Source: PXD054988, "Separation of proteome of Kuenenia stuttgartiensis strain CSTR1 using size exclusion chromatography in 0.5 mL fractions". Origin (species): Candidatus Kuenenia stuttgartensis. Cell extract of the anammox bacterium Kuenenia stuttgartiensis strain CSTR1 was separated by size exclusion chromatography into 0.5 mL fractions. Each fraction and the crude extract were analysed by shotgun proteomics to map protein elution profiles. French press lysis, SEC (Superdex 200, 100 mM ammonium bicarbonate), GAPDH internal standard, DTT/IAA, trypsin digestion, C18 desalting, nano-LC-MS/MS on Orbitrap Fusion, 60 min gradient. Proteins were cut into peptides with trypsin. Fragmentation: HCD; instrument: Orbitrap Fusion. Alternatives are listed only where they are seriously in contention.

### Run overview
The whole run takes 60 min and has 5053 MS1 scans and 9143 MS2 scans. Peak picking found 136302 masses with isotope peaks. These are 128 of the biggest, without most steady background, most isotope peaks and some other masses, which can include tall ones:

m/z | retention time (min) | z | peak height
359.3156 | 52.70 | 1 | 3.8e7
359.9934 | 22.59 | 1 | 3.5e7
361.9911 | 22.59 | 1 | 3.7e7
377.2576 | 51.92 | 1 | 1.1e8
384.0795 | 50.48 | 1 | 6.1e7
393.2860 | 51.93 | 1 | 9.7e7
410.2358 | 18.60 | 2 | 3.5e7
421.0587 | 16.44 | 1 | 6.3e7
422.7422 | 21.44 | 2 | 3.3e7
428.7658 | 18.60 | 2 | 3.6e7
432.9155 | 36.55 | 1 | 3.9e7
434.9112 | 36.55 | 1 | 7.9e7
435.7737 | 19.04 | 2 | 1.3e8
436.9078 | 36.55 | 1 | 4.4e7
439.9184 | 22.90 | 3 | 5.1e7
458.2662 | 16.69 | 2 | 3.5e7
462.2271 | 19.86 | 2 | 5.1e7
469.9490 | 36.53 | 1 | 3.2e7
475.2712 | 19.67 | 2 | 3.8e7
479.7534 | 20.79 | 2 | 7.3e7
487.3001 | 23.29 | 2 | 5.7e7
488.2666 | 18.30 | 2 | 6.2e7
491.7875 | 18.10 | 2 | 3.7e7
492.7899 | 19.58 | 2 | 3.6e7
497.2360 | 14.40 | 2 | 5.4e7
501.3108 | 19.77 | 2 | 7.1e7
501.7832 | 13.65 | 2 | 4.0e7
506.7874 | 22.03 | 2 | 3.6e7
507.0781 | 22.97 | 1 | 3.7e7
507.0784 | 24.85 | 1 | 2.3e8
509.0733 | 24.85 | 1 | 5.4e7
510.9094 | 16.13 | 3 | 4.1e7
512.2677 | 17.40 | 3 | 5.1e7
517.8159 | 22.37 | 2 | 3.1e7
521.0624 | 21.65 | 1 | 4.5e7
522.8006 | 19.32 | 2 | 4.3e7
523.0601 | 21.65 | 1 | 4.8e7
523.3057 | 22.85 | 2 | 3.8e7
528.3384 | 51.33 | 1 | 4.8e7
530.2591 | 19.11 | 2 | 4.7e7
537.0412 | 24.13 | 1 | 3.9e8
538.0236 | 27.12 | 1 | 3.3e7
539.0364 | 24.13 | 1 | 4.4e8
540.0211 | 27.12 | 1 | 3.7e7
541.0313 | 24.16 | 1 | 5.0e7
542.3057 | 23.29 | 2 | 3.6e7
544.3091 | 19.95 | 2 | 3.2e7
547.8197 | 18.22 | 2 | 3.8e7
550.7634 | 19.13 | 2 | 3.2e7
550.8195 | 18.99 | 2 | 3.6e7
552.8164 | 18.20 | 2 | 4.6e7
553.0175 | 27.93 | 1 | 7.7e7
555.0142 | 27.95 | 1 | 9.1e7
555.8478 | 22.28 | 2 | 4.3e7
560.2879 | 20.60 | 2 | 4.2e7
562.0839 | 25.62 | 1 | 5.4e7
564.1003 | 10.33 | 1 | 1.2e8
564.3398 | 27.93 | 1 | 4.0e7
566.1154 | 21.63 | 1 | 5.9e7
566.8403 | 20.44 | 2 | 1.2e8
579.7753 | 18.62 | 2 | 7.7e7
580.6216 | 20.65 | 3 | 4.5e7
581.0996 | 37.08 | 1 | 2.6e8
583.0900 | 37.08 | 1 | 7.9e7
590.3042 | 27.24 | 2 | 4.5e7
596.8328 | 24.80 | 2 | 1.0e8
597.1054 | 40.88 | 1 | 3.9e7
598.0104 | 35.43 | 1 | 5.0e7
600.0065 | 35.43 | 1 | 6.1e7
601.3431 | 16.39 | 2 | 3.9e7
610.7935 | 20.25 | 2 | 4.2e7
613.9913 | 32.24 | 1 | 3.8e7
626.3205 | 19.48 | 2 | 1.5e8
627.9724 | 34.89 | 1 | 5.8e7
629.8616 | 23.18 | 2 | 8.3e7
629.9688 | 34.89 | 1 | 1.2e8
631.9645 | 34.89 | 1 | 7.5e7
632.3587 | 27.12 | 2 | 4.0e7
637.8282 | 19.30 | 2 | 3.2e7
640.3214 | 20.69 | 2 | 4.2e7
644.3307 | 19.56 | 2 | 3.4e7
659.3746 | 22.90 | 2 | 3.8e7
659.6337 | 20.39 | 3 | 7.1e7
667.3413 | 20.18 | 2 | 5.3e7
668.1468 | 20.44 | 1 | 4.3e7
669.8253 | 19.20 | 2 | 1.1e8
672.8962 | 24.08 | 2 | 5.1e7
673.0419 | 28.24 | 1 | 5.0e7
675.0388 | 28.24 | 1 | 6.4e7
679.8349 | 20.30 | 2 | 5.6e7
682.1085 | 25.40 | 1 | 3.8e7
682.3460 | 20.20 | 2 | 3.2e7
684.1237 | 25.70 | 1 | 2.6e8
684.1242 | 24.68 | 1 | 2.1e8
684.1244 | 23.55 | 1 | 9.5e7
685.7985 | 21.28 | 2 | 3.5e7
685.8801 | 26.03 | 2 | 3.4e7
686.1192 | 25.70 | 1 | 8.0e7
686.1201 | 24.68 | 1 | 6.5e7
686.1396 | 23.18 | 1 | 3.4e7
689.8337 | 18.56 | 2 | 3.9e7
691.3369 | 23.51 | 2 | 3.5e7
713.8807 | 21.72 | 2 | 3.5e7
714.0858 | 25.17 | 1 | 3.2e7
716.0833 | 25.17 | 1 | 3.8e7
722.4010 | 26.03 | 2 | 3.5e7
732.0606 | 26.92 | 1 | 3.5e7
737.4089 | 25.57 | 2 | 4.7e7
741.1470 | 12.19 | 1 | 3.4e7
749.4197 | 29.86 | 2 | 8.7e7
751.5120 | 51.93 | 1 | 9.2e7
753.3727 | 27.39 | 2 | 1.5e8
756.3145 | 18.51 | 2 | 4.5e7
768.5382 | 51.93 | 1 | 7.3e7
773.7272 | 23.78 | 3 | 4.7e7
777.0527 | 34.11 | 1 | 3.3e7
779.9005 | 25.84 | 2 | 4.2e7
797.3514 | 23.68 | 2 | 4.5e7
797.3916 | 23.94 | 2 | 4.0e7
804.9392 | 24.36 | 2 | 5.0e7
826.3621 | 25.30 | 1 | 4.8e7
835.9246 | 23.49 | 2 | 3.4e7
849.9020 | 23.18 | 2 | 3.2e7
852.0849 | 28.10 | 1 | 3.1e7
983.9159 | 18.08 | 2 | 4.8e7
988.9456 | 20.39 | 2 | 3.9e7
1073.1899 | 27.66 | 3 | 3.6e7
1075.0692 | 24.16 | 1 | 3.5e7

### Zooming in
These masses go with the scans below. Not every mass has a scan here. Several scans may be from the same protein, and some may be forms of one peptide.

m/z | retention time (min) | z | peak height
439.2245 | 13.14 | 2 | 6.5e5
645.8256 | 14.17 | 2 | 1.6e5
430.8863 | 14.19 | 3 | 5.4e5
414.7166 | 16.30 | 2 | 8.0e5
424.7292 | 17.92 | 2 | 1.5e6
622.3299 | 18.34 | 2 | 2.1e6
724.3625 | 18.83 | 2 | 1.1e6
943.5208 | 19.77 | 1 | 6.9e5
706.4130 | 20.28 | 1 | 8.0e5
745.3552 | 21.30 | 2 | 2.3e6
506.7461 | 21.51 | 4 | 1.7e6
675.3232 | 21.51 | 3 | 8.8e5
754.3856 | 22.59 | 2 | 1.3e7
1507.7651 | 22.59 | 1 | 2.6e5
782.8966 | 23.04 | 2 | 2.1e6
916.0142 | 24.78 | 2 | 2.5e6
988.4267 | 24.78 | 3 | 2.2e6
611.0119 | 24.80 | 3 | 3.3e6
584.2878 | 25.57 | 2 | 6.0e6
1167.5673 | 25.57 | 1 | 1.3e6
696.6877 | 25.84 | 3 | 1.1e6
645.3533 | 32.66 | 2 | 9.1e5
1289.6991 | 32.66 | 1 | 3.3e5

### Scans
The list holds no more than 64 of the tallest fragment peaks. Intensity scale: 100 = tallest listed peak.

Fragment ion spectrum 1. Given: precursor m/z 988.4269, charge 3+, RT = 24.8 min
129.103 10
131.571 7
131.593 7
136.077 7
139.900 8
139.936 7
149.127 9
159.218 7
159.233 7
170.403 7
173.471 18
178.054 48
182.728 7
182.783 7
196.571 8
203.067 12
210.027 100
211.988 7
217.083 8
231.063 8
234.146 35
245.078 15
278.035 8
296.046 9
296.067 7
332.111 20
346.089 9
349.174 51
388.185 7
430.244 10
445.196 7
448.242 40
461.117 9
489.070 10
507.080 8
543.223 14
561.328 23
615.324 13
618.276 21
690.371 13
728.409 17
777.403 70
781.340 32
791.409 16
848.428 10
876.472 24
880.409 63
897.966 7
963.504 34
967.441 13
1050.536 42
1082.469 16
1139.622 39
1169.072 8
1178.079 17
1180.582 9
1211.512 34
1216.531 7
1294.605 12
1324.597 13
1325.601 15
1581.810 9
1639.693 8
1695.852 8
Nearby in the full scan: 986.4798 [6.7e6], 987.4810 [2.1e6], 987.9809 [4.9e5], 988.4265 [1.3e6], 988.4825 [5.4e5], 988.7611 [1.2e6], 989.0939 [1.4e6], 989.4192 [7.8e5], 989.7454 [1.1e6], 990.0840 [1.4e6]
Rank 1: KSGDTEYVSDEIDDDDESSVSEIVDSK
ID confidence: 99%
Other contenders: none close
Protein: Asl1-like glycosyl hydrolase catalytic domain-containing protein (KsCSTR_38890, Q1PUP1, Kuenenia stuttgartiensis)
Assigned peaks:
129.103 10 y1-H2O
131.571 7 unassigned
131.593 7 unassigned
136.077 7 Imm-Y
139.900 8 unassigned
139.936 7 unassigned
149.127 9 unassigned
159.218 7 unassigned
159.233 7 unassigned
170.403 7 unassigned
173.471 18 unassigned
178.054 48 unassigned
182.728 7 unassigned
182.783 7 unassigned
196.571 8 unassigned
203.067 12 int(SD)
210.027 100 unassigned
211.988 7 unassigned
217.083 8 int(DT)
231.063 8 int(DD)
234.146 35 y2
245.078 15 int(DE)
278.035 8 unassigned
296.046 9 unassigned
296.067 7 unassigned
332.111 20 int(SDE)
346.089 9 int(DDD)
349.174 51 y3
388.185 7 b4
430.244 10 unassigned
445.196 7 int(SDEI)
448.242 40 y4
461.117 9 int(DDDD)
489.070 10 unassigned
507.080 8 unassigned
543.223 14 unassigned
561.328 23 y5
615.324 13 unassigned
618.276 21 b6
690.371 13 y6
728.409 17 unassigned
777.403 70 y7
781.340 32 b7
791.409 16 unassigned
848.428 10 unassigned
876.472 24 y8
880.409 63 b8
897.966 7 unassigned
963.504 34 y9
967.441 13 b9
1050.536 42 y10
1082.469 16 b10
1139.622 39 unassigned
1169.072 8 unassigned
1178.079 17 unassigned
1180.582 9 unassigned
1211.512 34 b11
1216.531 7 unassigned
1294.605 12 y12
1324.597 13 b12
1325.601 15 b12 isotope
1581.810 9 unassigned
1639.693 8 y15
1695.852 8 unassigned

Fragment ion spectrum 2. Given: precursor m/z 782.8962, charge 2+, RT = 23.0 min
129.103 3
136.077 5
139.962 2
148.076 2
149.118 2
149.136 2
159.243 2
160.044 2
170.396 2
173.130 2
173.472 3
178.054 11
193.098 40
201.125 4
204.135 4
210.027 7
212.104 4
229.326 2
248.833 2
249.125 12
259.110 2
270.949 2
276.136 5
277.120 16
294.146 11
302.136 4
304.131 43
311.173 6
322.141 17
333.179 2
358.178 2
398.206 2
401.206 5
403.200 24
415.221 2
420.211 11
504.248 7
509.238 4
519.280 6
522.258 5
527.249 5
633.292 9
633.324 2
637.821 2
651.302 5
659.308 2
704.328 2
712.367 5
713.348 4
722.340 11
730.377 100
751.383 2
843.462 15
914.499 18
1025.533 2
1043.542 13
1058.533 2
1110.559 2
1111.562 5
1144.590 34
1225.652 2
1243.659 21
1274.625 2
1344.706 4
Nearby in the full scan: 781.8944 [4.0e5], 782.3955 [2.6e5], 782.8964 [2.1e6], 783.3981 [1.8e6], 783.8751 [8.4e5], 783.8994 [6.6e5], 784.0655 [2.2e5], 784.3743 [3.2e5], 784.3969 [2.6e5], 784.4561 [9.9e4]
Rank 1: [Carbamidomethyl]-YTVTEAIPNVSEGK
ID confidence: 85%
Other contenders: none of these (prob. 15%)
Protein: Asl1-like glycosyl hydrolase catalytic domain-containing protein (KsCSTR_38890, Q1PUP1, Kuenenia stuttgartiensis)
Assigned peaks:
129.103 3 y1-H2O
136.077 5 Imm-Y
139.962 2 unassigned
148.076 2 unassigned
149.118 2 unassigned
149.136 2 unassigned
159.243 2 unassigned
160.044 2 unassigned
170.396 2 unassigned
173.130 2 int(TV-CO)
173.472 3 unassigned
178.054 11 unassigned
193.098 40 a1
201.125 4 int(TV)
204.135 4 y2
210.027 7 unassigned
212.104 4 int(PN)
229.326 2 unassigned
248.833 2 unassigned
249.125 12 unassigned
259.110 2 unassigned
270.949 2 unassigned
276.136 5 unassigned
277.120 16 unassigned
294.146 11 a2
302.136 4 int(TEA)
304.131 43 b2-H2O
311.173 6 int(PNV)
322.141 17 b2
333.179 2 y3
358.178 2 unassigned
398.206 2 int(PNVS)
401.206 5 int(VTEA)
403.200 24 b3-H2O
415.221 2 int(TEAI)
420.211 11 y4
504.248 7 b4-H2O
509.238 4 unassigned
519.280 6 y5
522.258 5 b4
527.249 5 int(PNVSE)
633.292 9 b5-H2O
633.324 2 y6
637.821 2 unassigned
651.302 5 b5
659.308 2 unassigned
704.328 2 b6-H2O
712.367 5 y7-H2O
713.348 4 y7-NH3
722.340 11 b6
730.377 100 y7
751.383 2 unassigned
843.462 15 y8
914.499 18 y9
1025.533 2 y10-H2O
1043.542 13 y10
1058.533 2 unassigned
1110.559 2 unassigned
1111.562 5 unassigned
1144.590 34 y11
1225.652 2 y12-H2O
1243.659 21 y12
1274.625 2 unassigned
1344.706 4 y13

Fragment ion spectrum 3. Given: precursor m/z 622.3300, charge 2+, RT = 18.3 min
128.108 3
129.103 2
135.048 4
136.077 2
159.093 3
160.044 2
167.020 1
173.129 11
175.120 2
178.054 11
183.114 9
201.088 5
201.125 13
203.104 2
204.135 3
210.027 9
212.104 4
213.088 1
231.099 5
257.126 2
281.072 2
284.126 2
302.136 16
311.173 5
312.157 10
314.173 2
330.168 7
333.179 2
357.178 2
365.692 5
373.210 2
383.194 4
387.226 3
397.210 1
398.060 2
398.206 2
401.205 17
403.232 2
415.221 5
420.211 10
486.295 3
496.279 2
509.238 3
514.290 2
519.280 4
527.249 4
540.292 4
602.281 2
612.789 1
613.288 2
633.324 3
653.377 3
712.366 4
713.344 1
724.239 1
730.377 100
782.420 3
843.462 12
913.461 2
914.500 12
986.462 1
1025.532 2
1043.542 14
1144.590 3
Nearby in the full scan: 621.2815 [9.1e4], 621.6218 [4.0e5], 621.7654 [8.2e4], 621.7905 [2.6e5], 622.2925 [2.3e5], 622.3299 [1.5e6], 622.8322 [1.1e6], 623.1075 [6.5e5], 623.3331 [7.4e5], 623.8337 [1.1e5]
Relative to scan 2, the neutral mass is about 321.13 Da lighter. Shared peaks include scan 2's y4, y5, y6, y7, y8, y9, y10 and y11. Moved by the same mass: scan 2's b4 to 201.125 (b2 here), b5 to 330.168 (b3 here), b6 to 401.205 (b4 here).
Rank 1: VTEAIPNVSEGK
ID confidence: 99%
Other contenders: none close
Protein: Asl1-like glycosyl hydrolase catalytic domain-containing protein (KsCSTR_38890, Q1PUP1, Kuenenia stuttgartiensis)
Assigned peaks:
128.108 3 unassigned
129.103 2 y1-H2O
135.048 4 unassigned
136.077 2 unassigned
159.093 3 unassigned
160.044 2 unassigned
167.020 1 unassigned
173.129 11 a2
175.120 2 unassigned
178.054 11 unassigned
183.114 9 b2-H2O
201.088 5 int(EA)
201.125 13 b2
203.104 2 int(TE-CO)
204.135 3 y2
210.027 9 unassigned
212.104 4 int(PN)
213.088 1 int(TE-H2O)
231.099 5 int(TE)
257.126 2 unassigned
281.072 2 unassigned
284.126 2 int(TEA-H2O)
302.136 16 int(TEA)
311.173 5 int(PNV)
312.157 10 b3-H2O
314.173 2 int(EAI)
330.168 7 b3
333.179 2 y3
357.178 2 y7-NH3 2+
365.692 5 y7 2+
373.210 2 a4
383.194 4 b4-H2O
387.226 3 unassigned
397.210 1 unassigned
398.060 2 unassigned
398.206 2 int(PNVS)
401.205 17 b4
403.232 2 unassigned
415.221 5 int(TEAI)
420.211 10 y4
486.295 3 a5
496.279 2 b5-H2O
509.238 3 unassigned
514.290 2 b5
519.280 4 y5
527.249 4 int(PNVSE)
540.292 4 unassigned
602.281 2 unassigned
612.789 1 unassigned
613.288 2 unassigned
633.324 3 y6
653.377 3 unassigned
712.366 4 y7-H2O
713.344 1 y7-NH3
724.239 1 unassigned
730.377 100 y7
782.420 3 unassigned
843.462 12 y8
913.461 2 unassigned
914.500 12 y9
986.462 1 unassigned
1025.532 2 y10-H2O
1043.542 14 y10
1144.590 3 y11

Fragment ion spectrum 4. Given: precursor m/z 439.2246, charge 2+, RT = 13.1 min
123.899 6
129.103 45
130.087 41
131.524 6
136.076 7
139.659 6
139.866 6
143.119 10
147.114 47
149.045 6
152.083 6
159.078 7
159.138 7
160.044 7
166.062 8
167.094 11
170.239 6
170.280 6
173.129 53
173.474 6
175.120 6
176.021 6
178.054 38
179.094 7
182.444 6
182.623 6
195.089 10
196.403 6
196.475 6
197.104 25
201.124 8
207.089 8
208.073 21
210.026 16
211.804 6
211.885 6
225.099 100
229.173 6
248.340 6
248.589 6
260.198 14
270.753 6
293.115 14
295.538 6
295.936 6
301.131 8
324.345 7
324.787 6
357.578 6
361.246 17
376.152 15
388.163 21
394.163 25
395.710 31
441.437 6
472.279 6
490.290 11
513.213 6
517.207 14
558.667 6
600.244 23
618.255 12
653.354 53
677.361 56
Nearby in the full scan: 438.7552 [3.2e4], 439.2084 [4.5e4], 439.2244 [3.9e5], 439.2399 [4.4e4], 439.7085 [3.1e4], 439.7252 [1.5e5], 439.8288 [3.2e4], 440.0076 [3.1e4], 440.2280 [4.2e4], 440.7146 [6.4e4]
Rank 1: SHYETLK
ID confidence: 99%
Other contenders: none close
Protein: Rubrerythrin-2 (rbr, Q1Q539, Kuenenia stuttgartiensis)
Assigned peaks:
123.899 6 unassigned
129.103 45 y1-H2O
130.087 41 y1-NH3
131.524 6 unassigned
136.076 7 Imm-Y
139.659 6 unassigned
139.866 6 unassigned
143.119 10 unassigned
147.114 47 y1
149.045 6 unassigned
152.083 6 unassigned
159.078 7 unassigned
159.138 7 unassigned
160.044 7 unassigned
166.062 8 unassigned
167.094 11 unassigned
170.239 6 unassigned
170.280 6 unassigned
173.129 53 unassigned
173.474 6 unassigned
175.120 6 unassigned
176.021 6 unassigned
178.054 38 unassigned
179.094 7 unassigned
182.444 6 unassigned
182.623 6 unassigned
195.089 10 unassigned
196.403 6 unassigned
196.475 6 unassigned
197.104 25 a2
201.124 8 unassigned
207.089 8 b2-H2O
208.073 21 unassigned
210.026 16 unassigned
211.804 6 unassigned
211.885 6 unassigned
225.099 100 b2
229.173 6 unassigned
248.340 6 unassigned
248.589 6 unassigned
260.198 14 y2
270.753 6 unassigned
293.115 14 int(YE)
295.538 6 unassigned
295.936 6 unassigned
301.131 8 int(HY)
324.345 7 unassigned
324.787 6 unassigned
357.578 6 unassigned
361.246 17 y3
376.152 15 int(YET-H2O)
388.163 21 b3
394.163 25 int(YET)
395.710 31 y6 2+
441.437 6 unassigned
472.279 6 y4-H2O
490.290 11 y4
513.213 6 unassigned
517.207 14 b4
558.667 6 unassigned
600.244 23 b5-H2O
618.255 12 b5
653.354 53 y5
677.361 56 unassigned

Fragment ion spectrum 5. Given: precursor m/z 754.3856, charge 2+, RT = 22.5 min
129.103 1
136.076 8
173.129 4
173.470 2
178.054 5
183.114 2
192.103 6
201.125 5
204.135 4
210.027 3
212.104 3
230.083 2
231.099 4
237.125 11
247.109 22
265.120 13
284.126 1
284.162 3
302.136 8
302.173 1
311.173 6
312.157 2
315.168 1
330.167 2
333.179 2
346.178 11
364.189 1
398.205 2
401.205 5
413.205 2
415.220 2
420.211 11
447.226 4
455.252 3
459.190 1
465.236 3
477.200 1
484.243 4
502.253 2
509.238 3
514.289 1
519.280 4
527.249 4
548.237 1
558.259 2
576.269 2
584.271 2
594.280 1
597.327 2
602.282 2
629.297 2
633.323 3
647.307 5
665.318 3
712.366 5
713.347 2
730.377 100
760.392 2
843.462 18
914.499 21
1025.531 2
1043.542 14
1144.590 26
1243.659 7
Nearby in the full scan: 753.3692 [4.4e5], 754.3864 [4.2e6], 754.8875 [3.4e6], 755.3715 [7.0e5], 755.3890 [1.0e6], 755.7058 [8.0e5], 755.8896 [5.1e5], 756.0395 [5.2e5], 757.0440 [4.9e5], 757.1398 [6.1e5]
Compared with scan 2, the neutral mass is about 57.02 Da lighter. The peaks in common include scan 2's y5, y6, y7, y8, y9, y10, y11 and y12. Shifted by that mass: that scan's b2 to 265.120, b4 to 465.236, b5 to 594.280, b6 to 665.318.
Rank 1: YTVTEAIPNVSEGK
ID confidence: 99%
Other contenders: none close
Protein: Asl1-like glycosyl hydrolase catalytic domain-containing protein (KsCSTR_38890, Q1PUP1, Kuenenia stuttgartiensis)
Assigned peaks:
129.103 1 y1-H2O
136.076 8 Imm-Y
173.129 4 int(TV-CO)
173.470 2 unassigned
178.054 5 unassigned
183.114 2 int(TV-H2O)
192.103 6 unassigned
201.125 5 int(TV)
204.135 4 y2
210.027 3 unassigned
212.104 3 int(PN)
230.083 2 unassigned
231.099 4 int(TE)
237.125 11 a2
247.109 22 b2-H2O
265.120 13 b2
284.126 1 int(TEA-H2O)
284.162 3 int(TVT-H2O)
302.136 8 int(TEA)
302.173 1 int(TVT)
311.173 6 int(PNV)
312.157 2 int(VTE-H2O)
315.168 1 y3-H2O
330.167 2 int(VTE)
333.179 2 y3
346.178 11 b3-H2O
364.189 1 b3
398.205 2 int(PNVS)
401.205 5 int(VTEA)
413.205 2 unassigned
415.220 2 int(TEAI)
420.211 11 y4
447.226 4 b4-H2O
455.252 3 unassigned
459.190 1 unassigned
465.236 3 b4
477.200 1 unassigned
484.243 4 unassigned
502.253 2 y5-NH3
509.238 3 unassigned
514.289 1 unassigned
519.280 4 y5
527.249 4 int(PNVSE)
548.237 1 unassigned
558.259 2 unassigned
576.269 2 b5-H2O
584.271 2 int(PNVSEG)
594.280 1 b5
597.327 2 unassigned
602.282 2 unassigned
629.297 2 unassigned
633.323 3 y6
647.307 5 b6-H2O
665.318 3 b6
712.366 5 y7-H2O
713.347 2 y7-NH3
730.377 100 y7
760.392 2 b7-H2O
843.462 18 y8
914.499 21 y9
1025.531 2 y10-H2O
1043.542 14 y10
1144.590 26 y11
1243.659 7 y12

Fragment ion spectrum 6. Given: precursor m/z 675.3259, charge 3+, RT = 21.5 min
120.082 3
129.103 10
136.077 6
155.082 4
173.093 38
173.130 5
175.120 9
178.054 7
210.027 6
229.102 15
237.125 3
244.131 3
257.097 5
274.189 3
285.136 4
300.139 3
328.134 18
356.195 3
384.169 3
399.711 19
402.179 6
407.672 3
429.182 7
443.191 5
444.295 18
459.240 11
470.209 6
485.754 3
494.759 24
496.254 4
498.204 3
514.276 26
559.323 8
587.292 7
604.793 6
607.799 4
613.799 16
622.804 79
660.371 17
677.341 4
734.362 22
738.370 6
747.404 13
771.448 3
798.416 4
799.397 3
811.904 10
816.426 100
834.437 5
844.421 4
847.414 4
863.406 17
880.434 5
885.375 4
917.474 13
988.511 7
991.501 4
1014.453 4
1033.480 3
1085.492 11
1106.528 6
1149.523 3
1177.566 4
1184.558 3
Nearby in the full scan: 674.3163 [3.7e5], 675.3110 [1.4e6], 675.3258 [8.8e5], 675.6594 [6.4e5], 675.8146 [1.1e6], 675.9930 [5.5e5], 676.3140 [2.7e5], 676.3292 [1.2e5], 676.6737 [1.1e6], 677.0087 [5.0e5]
Rank 1: YTHFANLADKEGYPNAGR
ID confidence: 99%
Other contenders: none close
Protein: Rubrerythrin-2 (rbr, Q1Q539, Kuenenia stuttgartiensis)
Assigned peaks:
120.082 3 Imm-F
129.103 10 unassigned
136.077 6 Imm-Y
155.082 4 unassigned
173.093 38 unassigned
173.130 5 unassigned
175.120 9 y1
178.054 7 unassigned
210.027 6 unassigned
229.102 15 unassigned
237.125 3 a2
244.131 3 unassigned
257.097 5 unassigned
274.189 3 unassigned
285.136 4 unassigned
300.139 3 unassigned
328.134 18 unassigned
356.195 3 unassigned
384.169 3 b3-H2O
399.711 19 unassigned
402.179 6 b3
407.672 3 unassigned
429.182 7 unassigned
443.191 5 unassigned
444.295 18 unassigned
459.240 11 unassigned
470.209 6 unassigned
485.754 3 unassigned
494.759 24 unassigned
496.254 4 y9 2+
498.204 3 unassigned
514.276 26 y5
559.323 8 unassigned
587.292 7 y16 3+
604.793 6 unassigned
607.799 4 unassigned
613.799 16 unassigned
622.804 79 unassigned
660.371 17 unassigned
677.341 4 y6
734.362 22 y7
738.370 6 y14 2+
747.404 13 unassigned
771.448 3 unassigned
798.416 4 unassigned
799.397 3 unassigned
811.904 10 y15 2+
816.426 100 unassigned
834.437 5 unassigned
844.421 4 unassigned
847.414 4 b7
863.406 17 y8
880.434 5 y16 2+
885.375 4 unassigned
917.474 13 unassigned
988.511 7 unassigned
991.501 4 y9
1014.453 4 unassigned
1033.480 3 b9
1085.492 11 unassigned
1106.528 6 y10
1149.523 3 unassigned
1177.566 4 y11
1184.558 3 unassigned

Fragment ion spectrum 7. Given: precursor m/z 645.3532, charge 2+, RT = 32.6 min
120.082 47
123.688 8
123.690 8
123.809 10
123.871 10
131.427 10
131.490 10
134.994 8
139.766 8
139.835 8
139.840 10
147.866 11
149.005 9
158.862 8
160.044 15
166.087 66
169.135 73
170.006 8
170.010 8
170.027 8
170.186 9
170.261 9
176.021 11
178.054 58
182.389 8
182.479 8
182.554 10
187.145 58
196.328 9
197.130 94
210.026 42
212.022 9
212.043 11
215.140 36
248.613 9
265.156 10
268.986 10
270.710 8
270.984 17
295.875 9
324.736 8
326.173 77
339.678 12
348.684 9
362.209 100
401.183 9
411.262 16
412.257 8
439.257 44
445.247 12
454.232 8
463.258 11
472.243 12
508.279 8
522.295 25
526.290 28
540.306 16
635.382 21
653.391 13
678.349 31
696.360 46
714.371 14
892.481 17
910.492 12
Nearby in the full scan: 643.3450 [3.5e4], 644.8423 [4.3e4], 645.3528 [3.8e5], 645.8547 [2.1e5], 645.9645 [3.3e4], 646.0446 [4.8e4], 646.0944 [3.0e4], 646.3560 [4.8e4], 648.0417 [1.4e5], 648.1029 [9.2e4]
Rank 1: TLPVEISSTPVF
ID confidence: 99%
Other contenders: none close
Protein: Asl1-like glycosyl hydrolase catalytic domain-containing protein (KsCSTR_38890, Q1PUP1, Kuenenia stuttgartiensis)
Assigned peaks:
120.082 47 Imm-F
123.688 8 unassigned
123.690 8 unassigned
123.809 10 unassigned
123.871 10 unassigned
131.427 10 unassigned
131.490 10 unassigned
134.994 8 unassigned
139.766 8 unassigned
139.835 8 unassigned
139.840 10 unassigned
147.866 11 unassigned
149.005 9 unassigned
158.862 8 unassigned
160.044 15 unassigned
166.087 66 y1
169.135 73 unassigned
170.006 8 unassigned
170.010 8 unassigned
170.027 8 unassigned
170.186 9 unassigned
170.261 9 unassigned
176.021 11 unassigned
178.054 58 unassigned
182.389 8 unassigned
182.479 8 unassigned
182.554 10 unassigned
187.145 58 a2
196.328 9 unassigned
197.130 94 b2-H2O
210.026 42 unassigned
212.022 9 unassigned
212.043 11 unassigned
215.140 36 b2
248.613 9 unassigned
265.156 10 y2
268.986 10 unassigned
270.710 8 unassigned
270.984 17 unassigned
295.875 9 unassigned
324.736 8 unassigned
326.173 77 int(PVE)
339.678 12 unassigned
348.684 9 unassigned
362.209 100 y3
401.183 9 unassigned
411.262 16 b4
412.257 8 unassigned
439.257 44 int(LPVE)
445.247 12 y4-H2O
454.232 8 unassigned
463.258 11 y4
472.243 12 unassigned
508.279 8 unassigned
522.295 25 b5-H2O
526.290 28 int(PVEIS)
540.306 16 b5
635.382 21 b6-H2O
653.391 13 b6
678.349 31 unassigned
696.360 46 unassigned
714.371 14 unassigned
892.481 17 unassigned
910.492 12 b9-H2O

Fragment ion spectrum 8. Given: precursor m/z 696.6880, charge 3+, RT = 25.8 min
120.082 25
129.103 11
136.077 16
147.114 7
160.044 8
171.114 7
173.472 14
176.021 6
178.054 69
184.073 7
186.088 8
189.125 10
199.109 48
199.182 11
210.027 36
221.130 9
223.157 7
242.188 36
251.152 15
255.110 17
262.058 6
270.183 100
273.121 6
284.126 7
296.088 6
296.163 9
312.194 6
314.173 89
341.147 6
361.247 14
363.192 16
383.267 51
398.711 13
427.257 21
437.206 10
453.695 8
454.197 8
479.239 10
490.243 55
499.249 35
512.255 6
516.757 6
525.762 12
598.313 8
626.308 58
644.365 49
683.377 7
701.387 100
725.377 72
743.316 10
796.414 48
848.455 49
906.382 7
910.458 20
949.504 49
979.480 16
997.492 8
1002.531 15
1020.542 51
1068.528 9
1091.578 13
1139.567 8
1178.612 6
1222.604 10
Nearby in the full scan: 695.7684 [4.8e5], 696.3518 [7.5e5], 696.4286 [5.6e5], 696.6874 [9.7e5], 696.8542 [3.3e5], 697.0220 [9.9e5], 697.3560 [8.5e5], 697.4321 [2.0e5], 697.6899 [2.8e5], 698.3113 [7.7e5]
Rank 1: HLNGGFVANSAATFGPGETLK
ID confidence: 99%
Other contenders: none close
Protein: Rubrerythrin-2 (rbr, Q1Q539, Kuenenia stuttgartiensis)
Assigned peaks:
120.082 25 Imm-F
129.103 11 y1-H2O
136.077 16 unassigned
147.114 7 y1
160.044 8 unassigned
171.114 7 int(VA)
173.472 14 unassigned
176.021 6 unassigned
178.054 69 unassigned
184.073 7 unassigned
186.088 8 int(AN)
189.125 10 unassigned
199.109 48 unassigned
199.182 11 unassigned
210.027 36 unassigned
221.130 9 unassigned
223.157 7 a2
242.188 36 y2-H2O
251.152 15 b2
255.110 17 int(ANS-H2O)
262.058 6 unassigned
270.183 100 unassigned
273.121 6 int(ANS)
284.126 7 int(PGE)
296.088 6 unassigned
296.163 9 unassigned
312.194 6 unassigned
314.173 89 y6-NH3 2+
341.147 6 int(GPGE)
361.247 14 y3
363.192 16 b7 2+
383.267 51 unassigned
398.711 13 b8 2+
427.257 21 unassigned
437.206 10 unassigned
453.695 8 unassigned
454.197 8 unassigned
479.239 10 b5
490.243 55 b10-H2O 2+
499.249 35 b10 2+
512.255 6 unassigned
516.757 6 unassigned
525.762 12 b11-H2O 2+
598.313 8 a6
626.308 58 b6
644.365 49 y6
683.377 7 y7-H2O
701.387 100 y7
725.377 72 b7
743.316 10 unassigned
796.414 48 b8
848.455 49 y8
906.382 7 unassigned
910.458 20 b9
949.504 49 y9
979.480 16 b10-H2O
997.492 8 b10
1002.531 15 y10-H2O
1020.542 51 y10
1068.528 9 b11
1091.578 13 y11
1139.567 8 b12
1178.612 6 y12
1222.604 10 b13-H2O

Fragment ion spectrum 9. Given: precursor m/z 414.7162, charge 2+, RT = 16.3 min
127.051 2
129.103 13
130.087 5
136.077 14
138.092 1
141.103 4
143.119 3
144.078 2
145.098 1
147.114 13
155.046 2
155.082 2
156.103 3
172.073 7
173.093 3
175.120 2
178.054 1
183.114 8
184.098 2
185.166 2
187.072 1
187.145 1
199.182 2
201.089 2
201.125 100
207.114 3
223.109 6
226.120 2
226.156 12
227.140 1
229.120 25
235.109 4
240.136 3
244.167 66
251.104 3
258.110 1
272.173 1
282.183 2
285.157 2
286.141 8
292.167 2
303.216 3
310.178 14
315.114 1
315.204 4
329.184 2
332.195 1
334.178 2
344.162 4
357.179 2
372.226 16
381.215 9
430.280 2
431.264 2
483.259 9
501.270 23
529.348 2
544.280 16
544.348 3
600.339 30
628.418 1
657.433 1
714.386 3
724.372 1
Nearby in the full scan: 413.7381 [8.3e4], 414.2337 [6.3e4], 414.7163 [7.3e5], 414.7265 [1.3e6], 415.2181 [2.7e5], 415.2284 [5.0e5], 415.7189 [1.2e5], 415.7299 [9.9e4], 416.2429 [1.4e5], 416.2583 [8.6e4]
Rank 1: NGIYAYK
ID confidence: 99%
Other contenders: none close
Protein: Asl1-like glycosyl hydrolase catalytic domain-containing protein (KsCSTR_38890, Q1PUP1, Kuenenia stuttgartiensis)
Assigned peaks:
127.051 2 unassigned
129.103 13 y1-H2O
130.087 5 y1-NH3
136.077 14 Imm-Y
138.092 1 unassigned
141.103 4 unassigned
143.119 3 unassigned
144.078 2 a2
145.098 1 unassigned
147.114 13 y1
155.046 2 b2-NH3
155.082 2 unassigned
156.103 3 unassigned
172.073 7 b2
173.093 3 unassigned
175.120 2 unassigned
178.054 1 unassigned
183.114 8 unassigned
184.098 2 unassigned
185.166 2 unassigned
187.072 1 unassigned
187.145 1 unassigned
199.182 2 unassigned
201.089 2 unassigned
201.125 100 unassigned
207.114 3 unassigned
223.109 6 unassigned
226.120 2 unassigned
226.156 12 unassigned
227.140 1 unassigned
229.120 25 unassigned
235.109 4 unassigned
240.136 3 unassigned
244.167 66 unassigned
251.104 3 unassigned
258.110 1 unassigned
272.173 1 unassigned
282.183 2 unassigned
285.157 2 b3
286.141 8 unassigned
292.167 2 y2-H2O
303.216 3 unassigned
310.178 14 y2
315.114 1 unassigned
315.204 4 unassigned
329.184 2 y5 2+
332.195 1 unassigned
334.178 2 unassigned
344.162 4 unassigned
357.179 2 unassigned
372.226 16 unassigned
381.215 9 y3
430.280 2 unassigned
431.264 2 unassigned
483.259 9 unassigned
501.270 23 unassigned
529.348 2 unassigned
544.280 16 y4
544.348 3 unassigned
600.339 30 unassigned
628.418 1 unassigned
657.433 1 unassigned
714.386 3 y6
724.372 1 unassigned

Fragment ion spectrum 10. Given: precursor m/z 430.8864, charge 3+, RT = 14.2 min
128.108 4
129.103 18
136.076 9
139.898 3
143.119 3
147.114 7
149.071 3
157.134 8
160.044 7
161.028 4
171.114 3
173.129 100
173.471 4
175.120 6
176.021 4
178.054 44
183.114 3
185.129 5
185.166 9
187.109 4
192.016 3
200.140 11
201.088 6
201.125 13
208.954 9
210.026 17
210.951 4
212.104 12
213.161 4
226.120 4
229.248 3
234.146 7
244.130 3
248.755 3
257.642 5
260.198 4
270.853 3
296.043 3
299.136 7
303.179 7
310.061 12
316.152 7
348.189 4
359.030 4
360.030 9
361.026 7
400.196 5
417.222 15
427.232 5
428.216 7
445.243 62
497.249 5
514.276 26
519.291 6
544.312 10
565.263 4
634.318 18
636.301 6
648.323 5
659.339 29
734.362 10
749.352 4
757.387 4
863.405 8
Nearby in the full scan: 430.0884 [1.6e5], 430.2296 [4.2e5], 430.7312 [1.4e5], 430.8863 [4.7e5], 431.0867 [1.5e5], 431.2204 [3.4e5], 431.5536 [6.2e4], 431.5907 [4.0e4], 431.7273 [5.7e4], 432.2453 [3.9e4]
Relative to scan 6, this peptide measures about 733.32 Da lighter. The peaks in common include scan 6's y1, y5, y7 and y8.
Rank 1: LADKEGYPNAGR
ID confidence: 99%
Other contenders: none close
Protein: Rubrerythrin-2 (rbr, Q1Q539, Kuenenia stuttgartiensis)
Assigned peaks:
128.108 4 unassigned
129.103 18 unassigned
136.076 9 Imm-Y
139.898 3 unassigned
143.119 3 unassigned
147.114 7 unassigned
149.071 3 unassigned
157.134 8 a2
160.044 7 unassigned
161.028 4 unassigned
171.114 3 unassigned
173.129 100 unassigned
173.471 4 unassigned
175.120 6 y1
176.021 4 unassigned
178.054 44 unassigned
183.114 3 unassigned
185.129 5 b2
185.166 9 unassigned
187.109 4 unassigned
192.016 3 unassigned
200.140 11 unassigned
201.088 6 unassigned
201.125 13 unassigned
208.954 9 unassigned
210.026 17 unassigned
210.951 4 unassigned
212.104 12 unassigned
213.161 4 unassigned
226.120 4 unassigned
229.248 3 unassigned
234.146 7 unassigned
244.130 3 unassigned
248.755 3 unassigned
257.642 5 y5 2+
260.198 4 unassigned
270.853 3 unassigned
296.043 3 unassigned
299.136 7 unassigned
303.179 7 y3
310.061 12 unassigned
316.152 7 unassigned
348.189 4 unassigned
359.030 4 unassigned
360.030 9 unassigned
361.026 7 unassigned
400.196 5 y4-NH3
417.222 15 y4
427.232 5 unassigned
428.216 7 unassigned
445.243 62 unassigned
497.249 5 y5-NH3
514.276 26 y5
519.291 6 unassigned
544.312 10 unassigned
565.263 4 unassigned
634.318 18 unassigned
636.301 6 unassigned
648.323 5 unassigned
659.339 29 unassigned
734.362 10 y7
749.352 4 unassigned
757.387 4 unassigned
863.405 8 y8

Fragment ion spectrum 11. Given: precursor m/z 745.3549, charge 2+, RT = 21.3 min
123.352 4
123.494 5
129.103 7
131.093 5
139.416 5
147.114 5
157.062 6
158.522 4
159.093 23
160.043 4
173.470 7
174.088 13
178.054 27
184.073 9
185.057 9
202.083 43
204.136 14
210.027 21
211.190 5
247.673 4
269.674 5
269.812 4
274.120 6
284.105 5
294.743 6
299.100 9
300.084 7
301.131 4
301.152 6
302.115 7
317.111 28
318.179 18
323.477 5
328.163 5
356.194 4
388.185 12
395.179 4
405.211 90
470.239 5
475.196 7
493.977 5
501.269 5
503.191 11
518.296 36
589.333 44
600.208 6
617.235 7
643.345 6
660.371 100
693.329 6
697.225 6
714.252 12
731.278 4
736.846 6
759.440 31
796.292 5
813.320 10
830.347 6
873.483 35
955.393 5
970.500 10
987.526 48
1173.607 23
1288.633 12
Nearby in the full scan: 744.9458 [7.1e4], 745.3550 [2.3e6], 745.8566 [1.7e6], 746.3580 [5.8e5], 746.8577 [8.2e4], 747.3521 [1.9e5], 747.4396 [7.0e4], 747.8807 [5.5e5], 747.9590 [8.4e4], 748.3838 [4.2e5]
Rank 1: NSDWNNVAAISNGK
ID confidence: 99%
Other contenders: none close
Protein: Asl1-like glycosyl hydrolase catalytic domain-containing protein (KsCSTR_38890, Q1PUP1, Kuenenia stuttgartiensis)
Assigned peaks:
123.352 4 unassigned
123.494 5 unassigned
129.103 7 y1-H2O
131.093 5 unassigned
139.416 5 unassigned
147.114 5 y1
157.062 6 unassigned
158.522 4 unassigned
159.093 23 Imm-W
160.043 4 unassigned
173.470 7 unassigned
174.088 13 a2
178.054 27 unassigned
184.073 9 b2-H2O
185.057 9 b2-NH3
202.083 43 b2
204.136 14 y2
210.027 21 unassigned
211.190 5 unassigned
247.673 4 unassigned
269.674 5 unassigned
269.812 4 unassigned
274.120 6 int(DW-CO)
284.105 5 unassigned
294.743 6 unassigned
299.100 9 b3-H2O
300.084 7 b3-NH3
301.131 4 int(WN)
301.152 6 y3-NH3
302.115 7 int(DW)
317.111 28 b3
318.179 18 y3
323.477 5 unassigned
328.163 5 int(NNV)
356.194 4 int(NVAA)
388.185 12 y4-NH3
395.179 4 unassigned
405.211 90 y4
470.239 5 unassigned
475.196 7 a4
493.977 5 unassigned
501.269 5 y5-NH3
503.191 11 b4
518.296 36 y5
589.333 44 y6
600.208 6 b5-NH3
617.235 7 b5
643.345 6 y7-NH3
660.371 100 y7
693.329 6 unassigned
697.225 6 unassigned
714.252 12 b6-NH3
731.278 4 b6
736.846 6 precursor-NH3 2+
759.440 31 y8
796.292 5 unassigned
813.320 10 b7-NH3
830.347 6 b7
873.483 35 y9
955.393 5 b9-NH3
970.500 10 y10-NH3
987.526 48 y10
1173.607 23 y11
1288.633 12 y12

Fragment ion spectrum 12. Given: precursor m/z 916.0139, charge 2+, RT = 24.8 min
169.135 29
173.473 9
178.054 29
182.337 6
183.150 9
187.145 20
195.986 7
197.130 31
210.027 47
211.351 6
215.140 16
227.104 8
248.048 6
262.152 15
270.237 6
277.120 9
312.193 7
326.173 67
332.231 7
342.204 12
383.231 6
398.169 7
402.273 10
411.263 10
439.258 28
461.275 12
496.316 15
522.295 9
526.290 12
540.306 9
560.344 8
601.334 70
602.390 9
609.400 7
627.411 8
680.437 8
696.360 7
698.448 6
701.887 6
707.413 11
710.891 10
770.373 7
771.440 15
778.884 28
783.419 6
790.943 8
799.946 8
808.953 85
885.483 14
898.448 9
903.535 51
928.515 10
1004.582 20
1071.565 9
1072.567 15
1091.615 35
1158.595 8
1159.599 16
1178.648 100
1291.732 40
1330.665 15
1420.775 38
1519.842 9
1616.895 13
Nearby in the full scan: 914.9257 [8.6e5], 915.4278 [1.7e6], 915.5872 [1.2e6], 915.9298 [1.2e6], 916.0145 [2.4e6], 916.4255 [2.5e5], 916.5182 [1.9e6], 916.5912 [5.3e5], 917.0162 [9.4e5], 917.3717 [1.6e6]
Relative to scan 7, this peptide measures about 541.32 Da heavier. Recurring here: scan 7's b2, b4 and b5. Shifted by that mass: scan 7's y1 to 707.413 (y6 here), y3 to 903.535 (y8 here), y4 to 1004.582 (y9 here).
Rank 1: TLPVEISSTPVFVEGKK
ID confidence: 99%
Other contenders: none close
Protein: Asl1-like glycosyl hydrolase catalytic domain-containing protein (KsCSTR_38890, Q1PUP1, Kuenenia stuttgartiensis)
Assigned peaks:
169.135 29 unassigned
173.473 9 unassigned
178.054 29 unassigned
182.337 6 unassigned
183.150 9 unassigned
187.145 20 a2
195.986 7 unassigned
197.130 31 b2-H2O
210.027 47 unassigned
211.351 6 unassigned
215.140 16 b2
227.104 8 unassigned
248.048 6 unassigned
262.152 15 unassigned
270.237 6 unassigned
277.120 9 unassigned
312.193 7 b3
326.173 67 int(PVE)
332.231 7 y3
342.204 12 int(VEI)
383.231 6 unassigned
398.169 7 unassigned
402.273 10 unassigned
411.263 10 b4
439.258 28 int(LPVE)
461.275 12 y4
496.316 15 unassigned
522.295 9 b5-H2O
526.290 12 int(PVEIS)
540.306 9 b5
560.344 8 y5
601.334 70 unassigned
602.390 9 unassigned
609.400 7 unassigned
627.411 8 unassigned
680.437 8 unassigned
696.360 7 unassigned
698.448 6 unassigned
701.887 6 y13-H2O 2+
707.413 11 y6
710.891 10 y13 2+
770.373 7 unassigned
771.440 15 unassigned
778.884 28 unassigned
783.419 6 unassigned
790.943 8 unassigned
799.946 8 y15-H2O 2+
808.953 85 y15 2+
885.483 14 unassigned
898.448 9 unassigned
903.535 51 y8
928.515 10 unassigned
1004.582 20 y9
1071.565 9 unassigned
1072.567 15 unassigned
1091.615 35 y10
1158.595 8 unassigned
1159.599 16 unassigned
1178.648 100 y11
1291.732 40 y12
1330.665 15 unassigned
1420.775 38 y13
1519.842 9 y14
1616.895 13 y15

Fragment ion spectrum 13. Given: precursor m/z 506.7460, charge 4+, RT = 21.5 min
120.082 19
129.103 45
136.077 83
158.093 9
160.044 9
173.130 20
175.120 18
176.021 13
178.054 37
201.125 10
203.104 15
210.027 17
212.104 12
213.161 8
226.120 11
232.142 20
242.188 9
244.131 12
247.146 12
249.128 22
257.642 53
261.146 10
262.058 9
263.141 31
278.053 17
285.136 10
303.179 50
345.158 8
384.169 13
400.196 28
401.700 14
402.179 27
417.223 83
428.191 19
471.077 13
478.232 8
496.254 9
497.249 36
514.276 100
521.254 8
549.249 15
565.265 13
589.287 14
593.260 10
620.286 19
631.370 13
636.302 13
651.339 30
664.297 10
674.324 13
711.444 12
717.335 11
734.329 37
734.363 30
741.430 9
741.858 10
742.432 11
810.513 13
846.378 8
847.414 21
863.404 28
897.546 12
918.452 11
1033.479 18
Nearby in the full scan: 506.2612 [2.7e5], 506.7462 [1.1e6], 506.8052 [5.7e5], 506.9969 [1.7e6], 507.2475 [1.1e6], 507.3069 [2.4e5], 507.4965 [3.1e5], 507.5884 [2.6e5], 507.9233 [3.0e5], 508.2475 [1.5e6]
The same neutral mass as scan 6, in a different charge state and at about the same time. Recurring here: scan 6's b3, b7, b9, y1, y5, y7, y8 and y9 2+.
Rank 1: YTHFANLADKEGYPNAGR
ID confidence: 99%
Other contenders: none close
Protein: Rubrerythrin-2 (rbr, Q1Q539, Kuenenia stuttgartiensis)
Assigned peaks:
120.082 19 Imm-F
129.103 45 unassigned
136.077 83 Imm-Y
158.093 9 y1-NH3
160.044 9 unassigned
173.130 20 unassigned
175.120 18 y1
176.021 13 unassigned
178.054 37 unassigned
201.125 10 unassigned
203.104 15 unassigned
210.027 17 unassigned
212.104 12 int(PN)
213.161 8 unassigned
226.120 11 unassigned
232.142 20 y2
242.188 9 unassigned
244.131 12 int(DK)
247.146 12 unassigned
249.128 22 y5-NH3 2+
257.642 53 y5 2+
261.146 10 unassigned
262.058 9 unassigned
263.141 31 unassigned
278.053 17 unassigned
285.136 10 int(HF)
303.179 50 y3
345.158 8 unassigned
384.169 13 b3-H2O
400.196 28 y4-NH3
401.700 14 unassigned
402.179 27 b3
417.223 83 y4
428.191 19 unassigned
471.077 13 unassigned
478.232 8 int(KEGY)
496.254 9 y9 2+
497.249 36 y5-NH3
514.276 100 y5
521.254 8 a4
549.249 15 b4
565.265 13 unassigned
589.287 14 y11 2+
593.260 10 unassigned
620.286 19 b5
631.370 13 unassigned
636.302 13 unassigned
651.339 30 unassigned
664.297 10 unassigned
674.324 13 b12 2+
711.444 12 unassigned
717.335 11 y7-NH3
734.329 37 b6
734.363 30 y7
741.430 9 unassigned
741.858 10 unassigned
742.432 11 unassigned
810.513 13 unassigned
846.378 8 y8-NH3
847.414 21 b7
863.404 28 y8
897.546 12 unassigned
918.452 11 b8
1033.479 18 b9

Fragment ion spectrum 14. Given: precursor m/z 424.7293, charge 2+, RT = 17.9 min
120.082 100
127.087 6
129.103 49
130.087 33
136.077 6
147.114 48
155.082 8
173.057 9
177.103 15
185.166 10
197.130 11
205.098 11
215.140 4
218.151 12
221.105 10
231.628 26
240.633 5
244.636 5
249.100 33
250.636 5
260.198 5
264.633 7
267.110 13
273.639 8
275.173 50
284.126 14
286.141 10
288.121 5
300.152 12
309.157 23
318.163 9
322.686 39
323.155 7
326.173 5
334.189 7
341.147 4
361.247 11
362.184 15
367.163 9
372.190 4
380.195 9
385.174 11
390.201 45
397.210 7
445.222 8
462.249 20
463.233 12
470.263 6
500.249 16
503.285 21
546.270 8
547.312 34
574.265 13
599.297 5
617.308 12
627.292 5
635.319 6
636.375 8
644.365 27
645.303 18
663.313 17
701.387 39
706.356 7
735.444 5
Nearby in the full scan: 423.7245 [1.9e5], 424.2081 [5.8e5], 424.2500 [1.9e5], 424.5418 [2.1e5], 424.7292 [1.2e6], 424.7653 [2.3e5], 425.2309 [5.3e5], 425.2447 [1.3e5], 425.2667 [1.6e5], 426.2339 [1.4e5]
Against scan 8, this peptide measures about 1239.60 Da lighter. Recurring here: that scan's y1, y3, y6 and y7.
Rank 1: FGPGETLK
ID confidence: 99%
Other contenders: none close
Protein: Rubrerythrin-2 (rbr, Q1Q539, Kuenenia stuttgartiensis)
Assigned peaks:
120.082 100 Imm-F
127.087 6 unassigned
129.103 49 y1-H2O
130.087 33 y1-NH3
136.077 6 unassigned
147.114 48 y1
155.082 8 unassigned
173.057 9 unassigned
177.103 15 a2
185.166 10 unassigned
197.130 11 unassigned
205.098 11 b2
215.140 4 unassigned
218.151 12 unassigned
221.105 10 unassigned
231.628 26 unassigned
240.633 5 unassigned
244.636 5 unassigned
249.100 33 unassigned
250.636 5 unassigned
260.198 5 y2
264.633 7 unassigned
267.110 13 unassigned
273.639 8 unassigned
275.173 50 unassigned
284.126 14 int(PGE)
286.141 10 unassigned
288.121 5 int(GET)
300.152 12 unassigned
309.157 23 unassigned
318.163 9 unassigned
322.686 39 y6 2+
323.155 7 unassigned
326.173 5 unassigned
334.189 7 unassigned
341.147 4 int(GPGE)
361.247 11 y3
362.184 15 unassigned
367.163 9 unassigned
372.190 4 unassigned
380.195 9 unassigned
385.174 11 int(PGET)
390.201 45 unassigned
397.210 7 unassigned
445.222 8 unassigned
462.249 20 unassigned
463.233 12 unassigned
470.263 6 unassigned
500.249 16 unassigned
503.285 21 unassigned
546.270 8 unassigned
547.312 34 y5
574.265 13 unassigned
599.297 5 unassigned
617.308 12 unassigned
627.292 5 unassigned
635.319 6 unassigned
636.375 8 unassigned
644.365 27 y6
645.303 18 unassigned
663.313 17 unassigned
701.387 39 y7
706.356 7 unassigned
735.444 5 unassigned

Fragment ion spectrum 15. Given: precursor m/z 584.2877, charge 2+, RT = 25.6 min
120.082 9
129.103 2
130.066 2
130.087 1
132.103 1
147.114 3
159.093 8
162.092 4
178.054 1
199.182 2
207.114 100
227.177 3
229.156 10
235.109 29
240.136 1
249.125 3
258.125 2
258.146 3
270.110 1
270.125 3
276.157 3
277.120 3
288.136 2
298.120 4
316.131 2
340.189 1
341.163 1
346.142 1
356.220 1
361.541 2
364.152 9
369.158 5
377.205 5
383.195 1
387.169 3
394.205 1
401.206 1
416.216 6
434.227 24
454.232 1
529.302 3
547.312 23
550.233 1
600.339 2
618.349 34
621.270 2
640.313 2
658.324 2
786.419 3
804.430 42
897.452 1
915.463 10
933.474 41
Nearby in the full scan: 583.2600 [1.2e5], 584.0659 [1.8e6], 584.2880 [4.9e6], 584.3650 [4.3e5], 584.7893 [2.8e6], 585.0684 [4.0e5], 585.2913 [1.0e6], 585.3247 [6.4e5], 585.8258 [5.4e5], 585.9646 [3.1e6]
Rank 1: SFEWALGTEK
ID confidence: 99%
Other contenders: none close
Protein: Rubrerythrin-2 (rbr, Q1Q539, Kuenenia stuttgartiensis)
Assigned peaks:
120.082 9 Imm-F
129.103 2 y1-H2O
130.066 2 unassigned
130.087 1 y1-NH3
132.103 1 unassigned
147.114 3 y1
159.093 8 Imm-W
162.092 4 unassigned
178.054 1 unassigned
199.182 2 unassigned
207.114 100 a2
227.177 3 unassigned
229.156 10 unassigned
235.109 29 b2
240.136 1 unassigned
249.125 3 int(FE-CO)
258.125 2 int(WA)
258.146 3 y2-H2O
270.110 1 unassigned
270.125 3 unassigned
276.157 3 y2
277.120 3 int(FE)
288.136 2 int(EW-CO)
298.120 4 int(EW-H2O)
316.131 2 int(EW)
340.189 1 unassigned
341.163 1 unassigned
346.142 1 b3-H2O
356.220 1 unassigned
361.541 2 unassigned
364.152 9 b3
369.158 5 int(EWA-H2O)
377.205 5 y3
383.195 1 unassigned
387.169 3 int(EWA)
394.205 1 y7-NH3 2+
401.206 1 int(LGTE)
416.216 6 y4-H2O
434.227 24 y4
454.232 1 unassigned
529.302 3 y5-H2O
547.312 23 y5
550.233 1 b4
600.339 2 y6-H2O
618.349 34 y6
621.270 2 b5
640.313 2 unassigned
658.324 2 unassigned
786.419 3 y7-H2O
804.430 42 y7
897.452 1 unassigned
915.463 10 y8-H2O
933.474 41 y8

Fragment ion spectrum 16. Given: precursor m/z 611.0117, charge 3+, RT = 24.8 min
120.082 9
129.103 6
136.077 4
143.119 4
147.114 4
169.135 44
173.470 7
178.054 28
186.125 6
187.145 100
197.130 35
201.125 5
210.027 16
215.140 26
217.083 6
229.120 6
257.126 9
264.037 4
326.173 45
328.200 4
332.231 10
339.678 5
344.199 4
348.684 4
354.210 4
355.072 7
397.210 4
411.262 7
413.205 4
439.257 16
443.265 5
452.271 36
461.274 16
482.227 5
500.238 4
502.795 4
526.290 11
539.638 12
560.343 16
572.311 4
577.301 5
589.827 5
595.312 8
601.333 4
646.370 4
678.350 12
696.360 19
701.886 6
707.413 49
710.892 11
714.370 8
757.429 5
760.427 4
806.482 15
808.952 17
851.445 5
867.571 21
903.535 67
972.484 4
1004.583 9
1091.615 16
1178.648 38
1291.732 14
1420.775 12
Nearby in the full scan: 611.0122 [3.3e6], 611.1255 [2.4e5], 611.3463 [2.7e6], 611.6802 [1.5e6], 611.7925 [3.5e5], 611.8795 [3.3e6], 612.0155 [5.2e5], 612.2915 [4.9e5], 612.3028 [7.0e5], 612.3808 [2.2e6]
The same neutral mass as scan 12, in a different charge state and at about the same time. The peaks in common include scan 12's y8, y9, y10, y11, y12, y13, y13 2+ and y15 2+.
Rank 1: TLPVEISSTPVFVEGKK
ID confidence: 99%
Other contenders: none close
Protein: Asl1-like glycosyl hydrolase catalytic domain-containing protein (KsCSTR_38890, Q1PUP1, Kuenenia stuttgartiensis)
Assigned peaks:
120.082 9 Imm-F
129.103 6 y1-H2O
136.077 4 unassigned
143.119 4 unassigned
147.114 4 y1
169.135 44 unassigned
173.470 7 unassigned
178.054 28 unassigned
186.125 6 int(GK)
187.145 100 a2
197.130 35 b2-H2O
201.125 5 int(IS)
210.027 16 unassigned
215.140 26 b2
217.083 6 unassigned
229.120 6 int(VE)
257.126 9 unassigned
264.037 4 unassigned
326.173 45 int(PVE)
328.200 4 unassigned
332.231 10 y3
339.678 5 unassigned
344.199 4 int(PVF)
348.684 4 unassigned
354.210 4 y6 2+
355.072 7 unassigned
397.210 4 unassigned
411.262 7 b4
413.205 4 unassigned
439.257 16 int(LPVE)
443.265 5 y4-H2O
452.271 36 y8 2+
461.274 16 y4
482.227 5 unassigned
500.238 4 unassigned
502.795 4 y9 2+
526.290 11 int(PVEIS)
539.638 12 y15 3+
560.343 16 y5
572.311 4 int(PVFVE)
577.301 5 unassigned
589.827 5 y11 2+
595.312 8 unassigned
601.333 4 unassigned
646.370 4 y12 2+
678.350 12 unassigned
696.360 19 unassigned
701.886 6 y13-H2O 2+
707.413 49 y6
710.892 11 y13 2+
714.370 8 unassigned
757.429 5 unassigned
760.427 4 y14 2+
806.482 15 y7
808.952 17 y15 2+
851.445 5 unassigned
867.571 21 unassigned
903.535 67 y8
972.484 4 unassigned
1004.583 9 y9
1091.615 16 y10
1178.648 38 y11
1291.732 14 y12
1420.775 12 y13

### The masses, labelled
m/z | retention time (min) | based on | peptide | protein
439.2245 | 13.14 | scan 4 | SHYETLK | rbr
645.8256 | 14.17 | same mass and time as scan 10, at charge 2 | LADKEGYPNAGR | rbr
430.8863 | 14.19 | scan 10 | LADKEGYPNAGR | rbr
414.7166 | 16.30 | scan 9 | NGIYAYK | Asl1-like glycosyl hydrolase catalytic domain-containing protein (Q1PUP1)
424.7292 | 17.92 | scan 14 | FGPGETLK | rbr
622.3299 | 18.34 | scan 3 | VTEAIPNVSEGK | Asl1-like glycosyl hydrolase catalytic domain-containing protein (Q1PUP1)
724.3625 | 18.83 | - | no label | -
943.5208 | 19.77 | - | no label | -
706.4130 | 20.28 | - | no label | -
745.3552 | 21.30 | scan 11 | NSDWNNVAAISNGK | Asl1-like glycosyl hydrolase catalytic domain-containing protein (Q1PUP1)
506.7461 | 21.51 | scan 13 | YTHFANLADKEGYPNAGR | rbr
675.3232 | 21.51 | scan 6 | YTHFANLADKEGYPNAGR | rbr
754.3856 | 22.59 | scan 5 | YTVTEAIPNVSEGK | Asl1-like glycosyl hydrolase catalytic domain-containing protein (Q1PUP1)
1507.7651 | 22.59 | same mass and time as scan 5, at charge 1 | YTVTEAIPNVSEGK | Asl1-like glycosyl hydrolase catalytic domain-containing protein (Q1PUP1)
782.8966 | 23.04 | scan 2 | [Carbamidomethyl]-YTVTEAIPNVSEGK | Asl1-like glycosyl hydrolase catalytic domain-containing protein (Q1PUP1)
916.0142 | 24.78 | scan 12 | TLPVEISSTPVFVEGKK | Asl1-like glycosyl hydrolase catalytic domain-containing protein (Q1PUP1)
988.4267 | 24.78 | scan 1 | KSGDTEYVSDEIDDDDESSVSEIVDSK | Asl1-like glycosyl hydrolase catalytic domain-containing protein (Q1PUP1)
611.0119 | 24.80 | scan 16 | TLPVEISSTPVFVEGKK | Asl1-like glycosyl hydrolase catalytic domain-containing protein (Q1PUP1)
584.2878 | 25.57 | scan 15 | SFEWALGTEK | rbr
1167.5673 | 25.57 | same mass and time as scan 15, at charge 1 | SFEWALGTEK | rbr
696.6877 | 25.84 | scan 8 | HLNGGFVANSAATFGPGETLK | rbr
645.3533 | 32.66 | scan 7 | TLPVEISSTPVF | Asl1-like glycosyl hydrolase catalytic domain-containing protein (Q1PUP1)
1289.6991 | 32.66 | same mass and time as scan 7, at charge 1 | TLPVEISSTPVF | Asl1-like glycosyl hydrolase catalytic domain-containing protein (Q1PUP1)

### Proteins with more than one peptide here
- Scans 1, 2, 3, 5, 7, 9, 11, 12 and 16: 7 peptides of Asl1-like glycosyl hydrolase catalytic domain-containing protein (KsCSTR_38890, Q1PUP1, Kuenenia stuttgartiensis). These scans cover residues 441-461, 493-506 and 527-569 of its 757 residues.
- Scans 4, 6, 8, 10, 13, 14 and 15: 6 peptides of Rubrerythrin-2 (rbr, Q1Q539, Kuenenia stuttgartiensis). These scans cover residues 23-40, 55-82 and 117-126 of its 182 residues.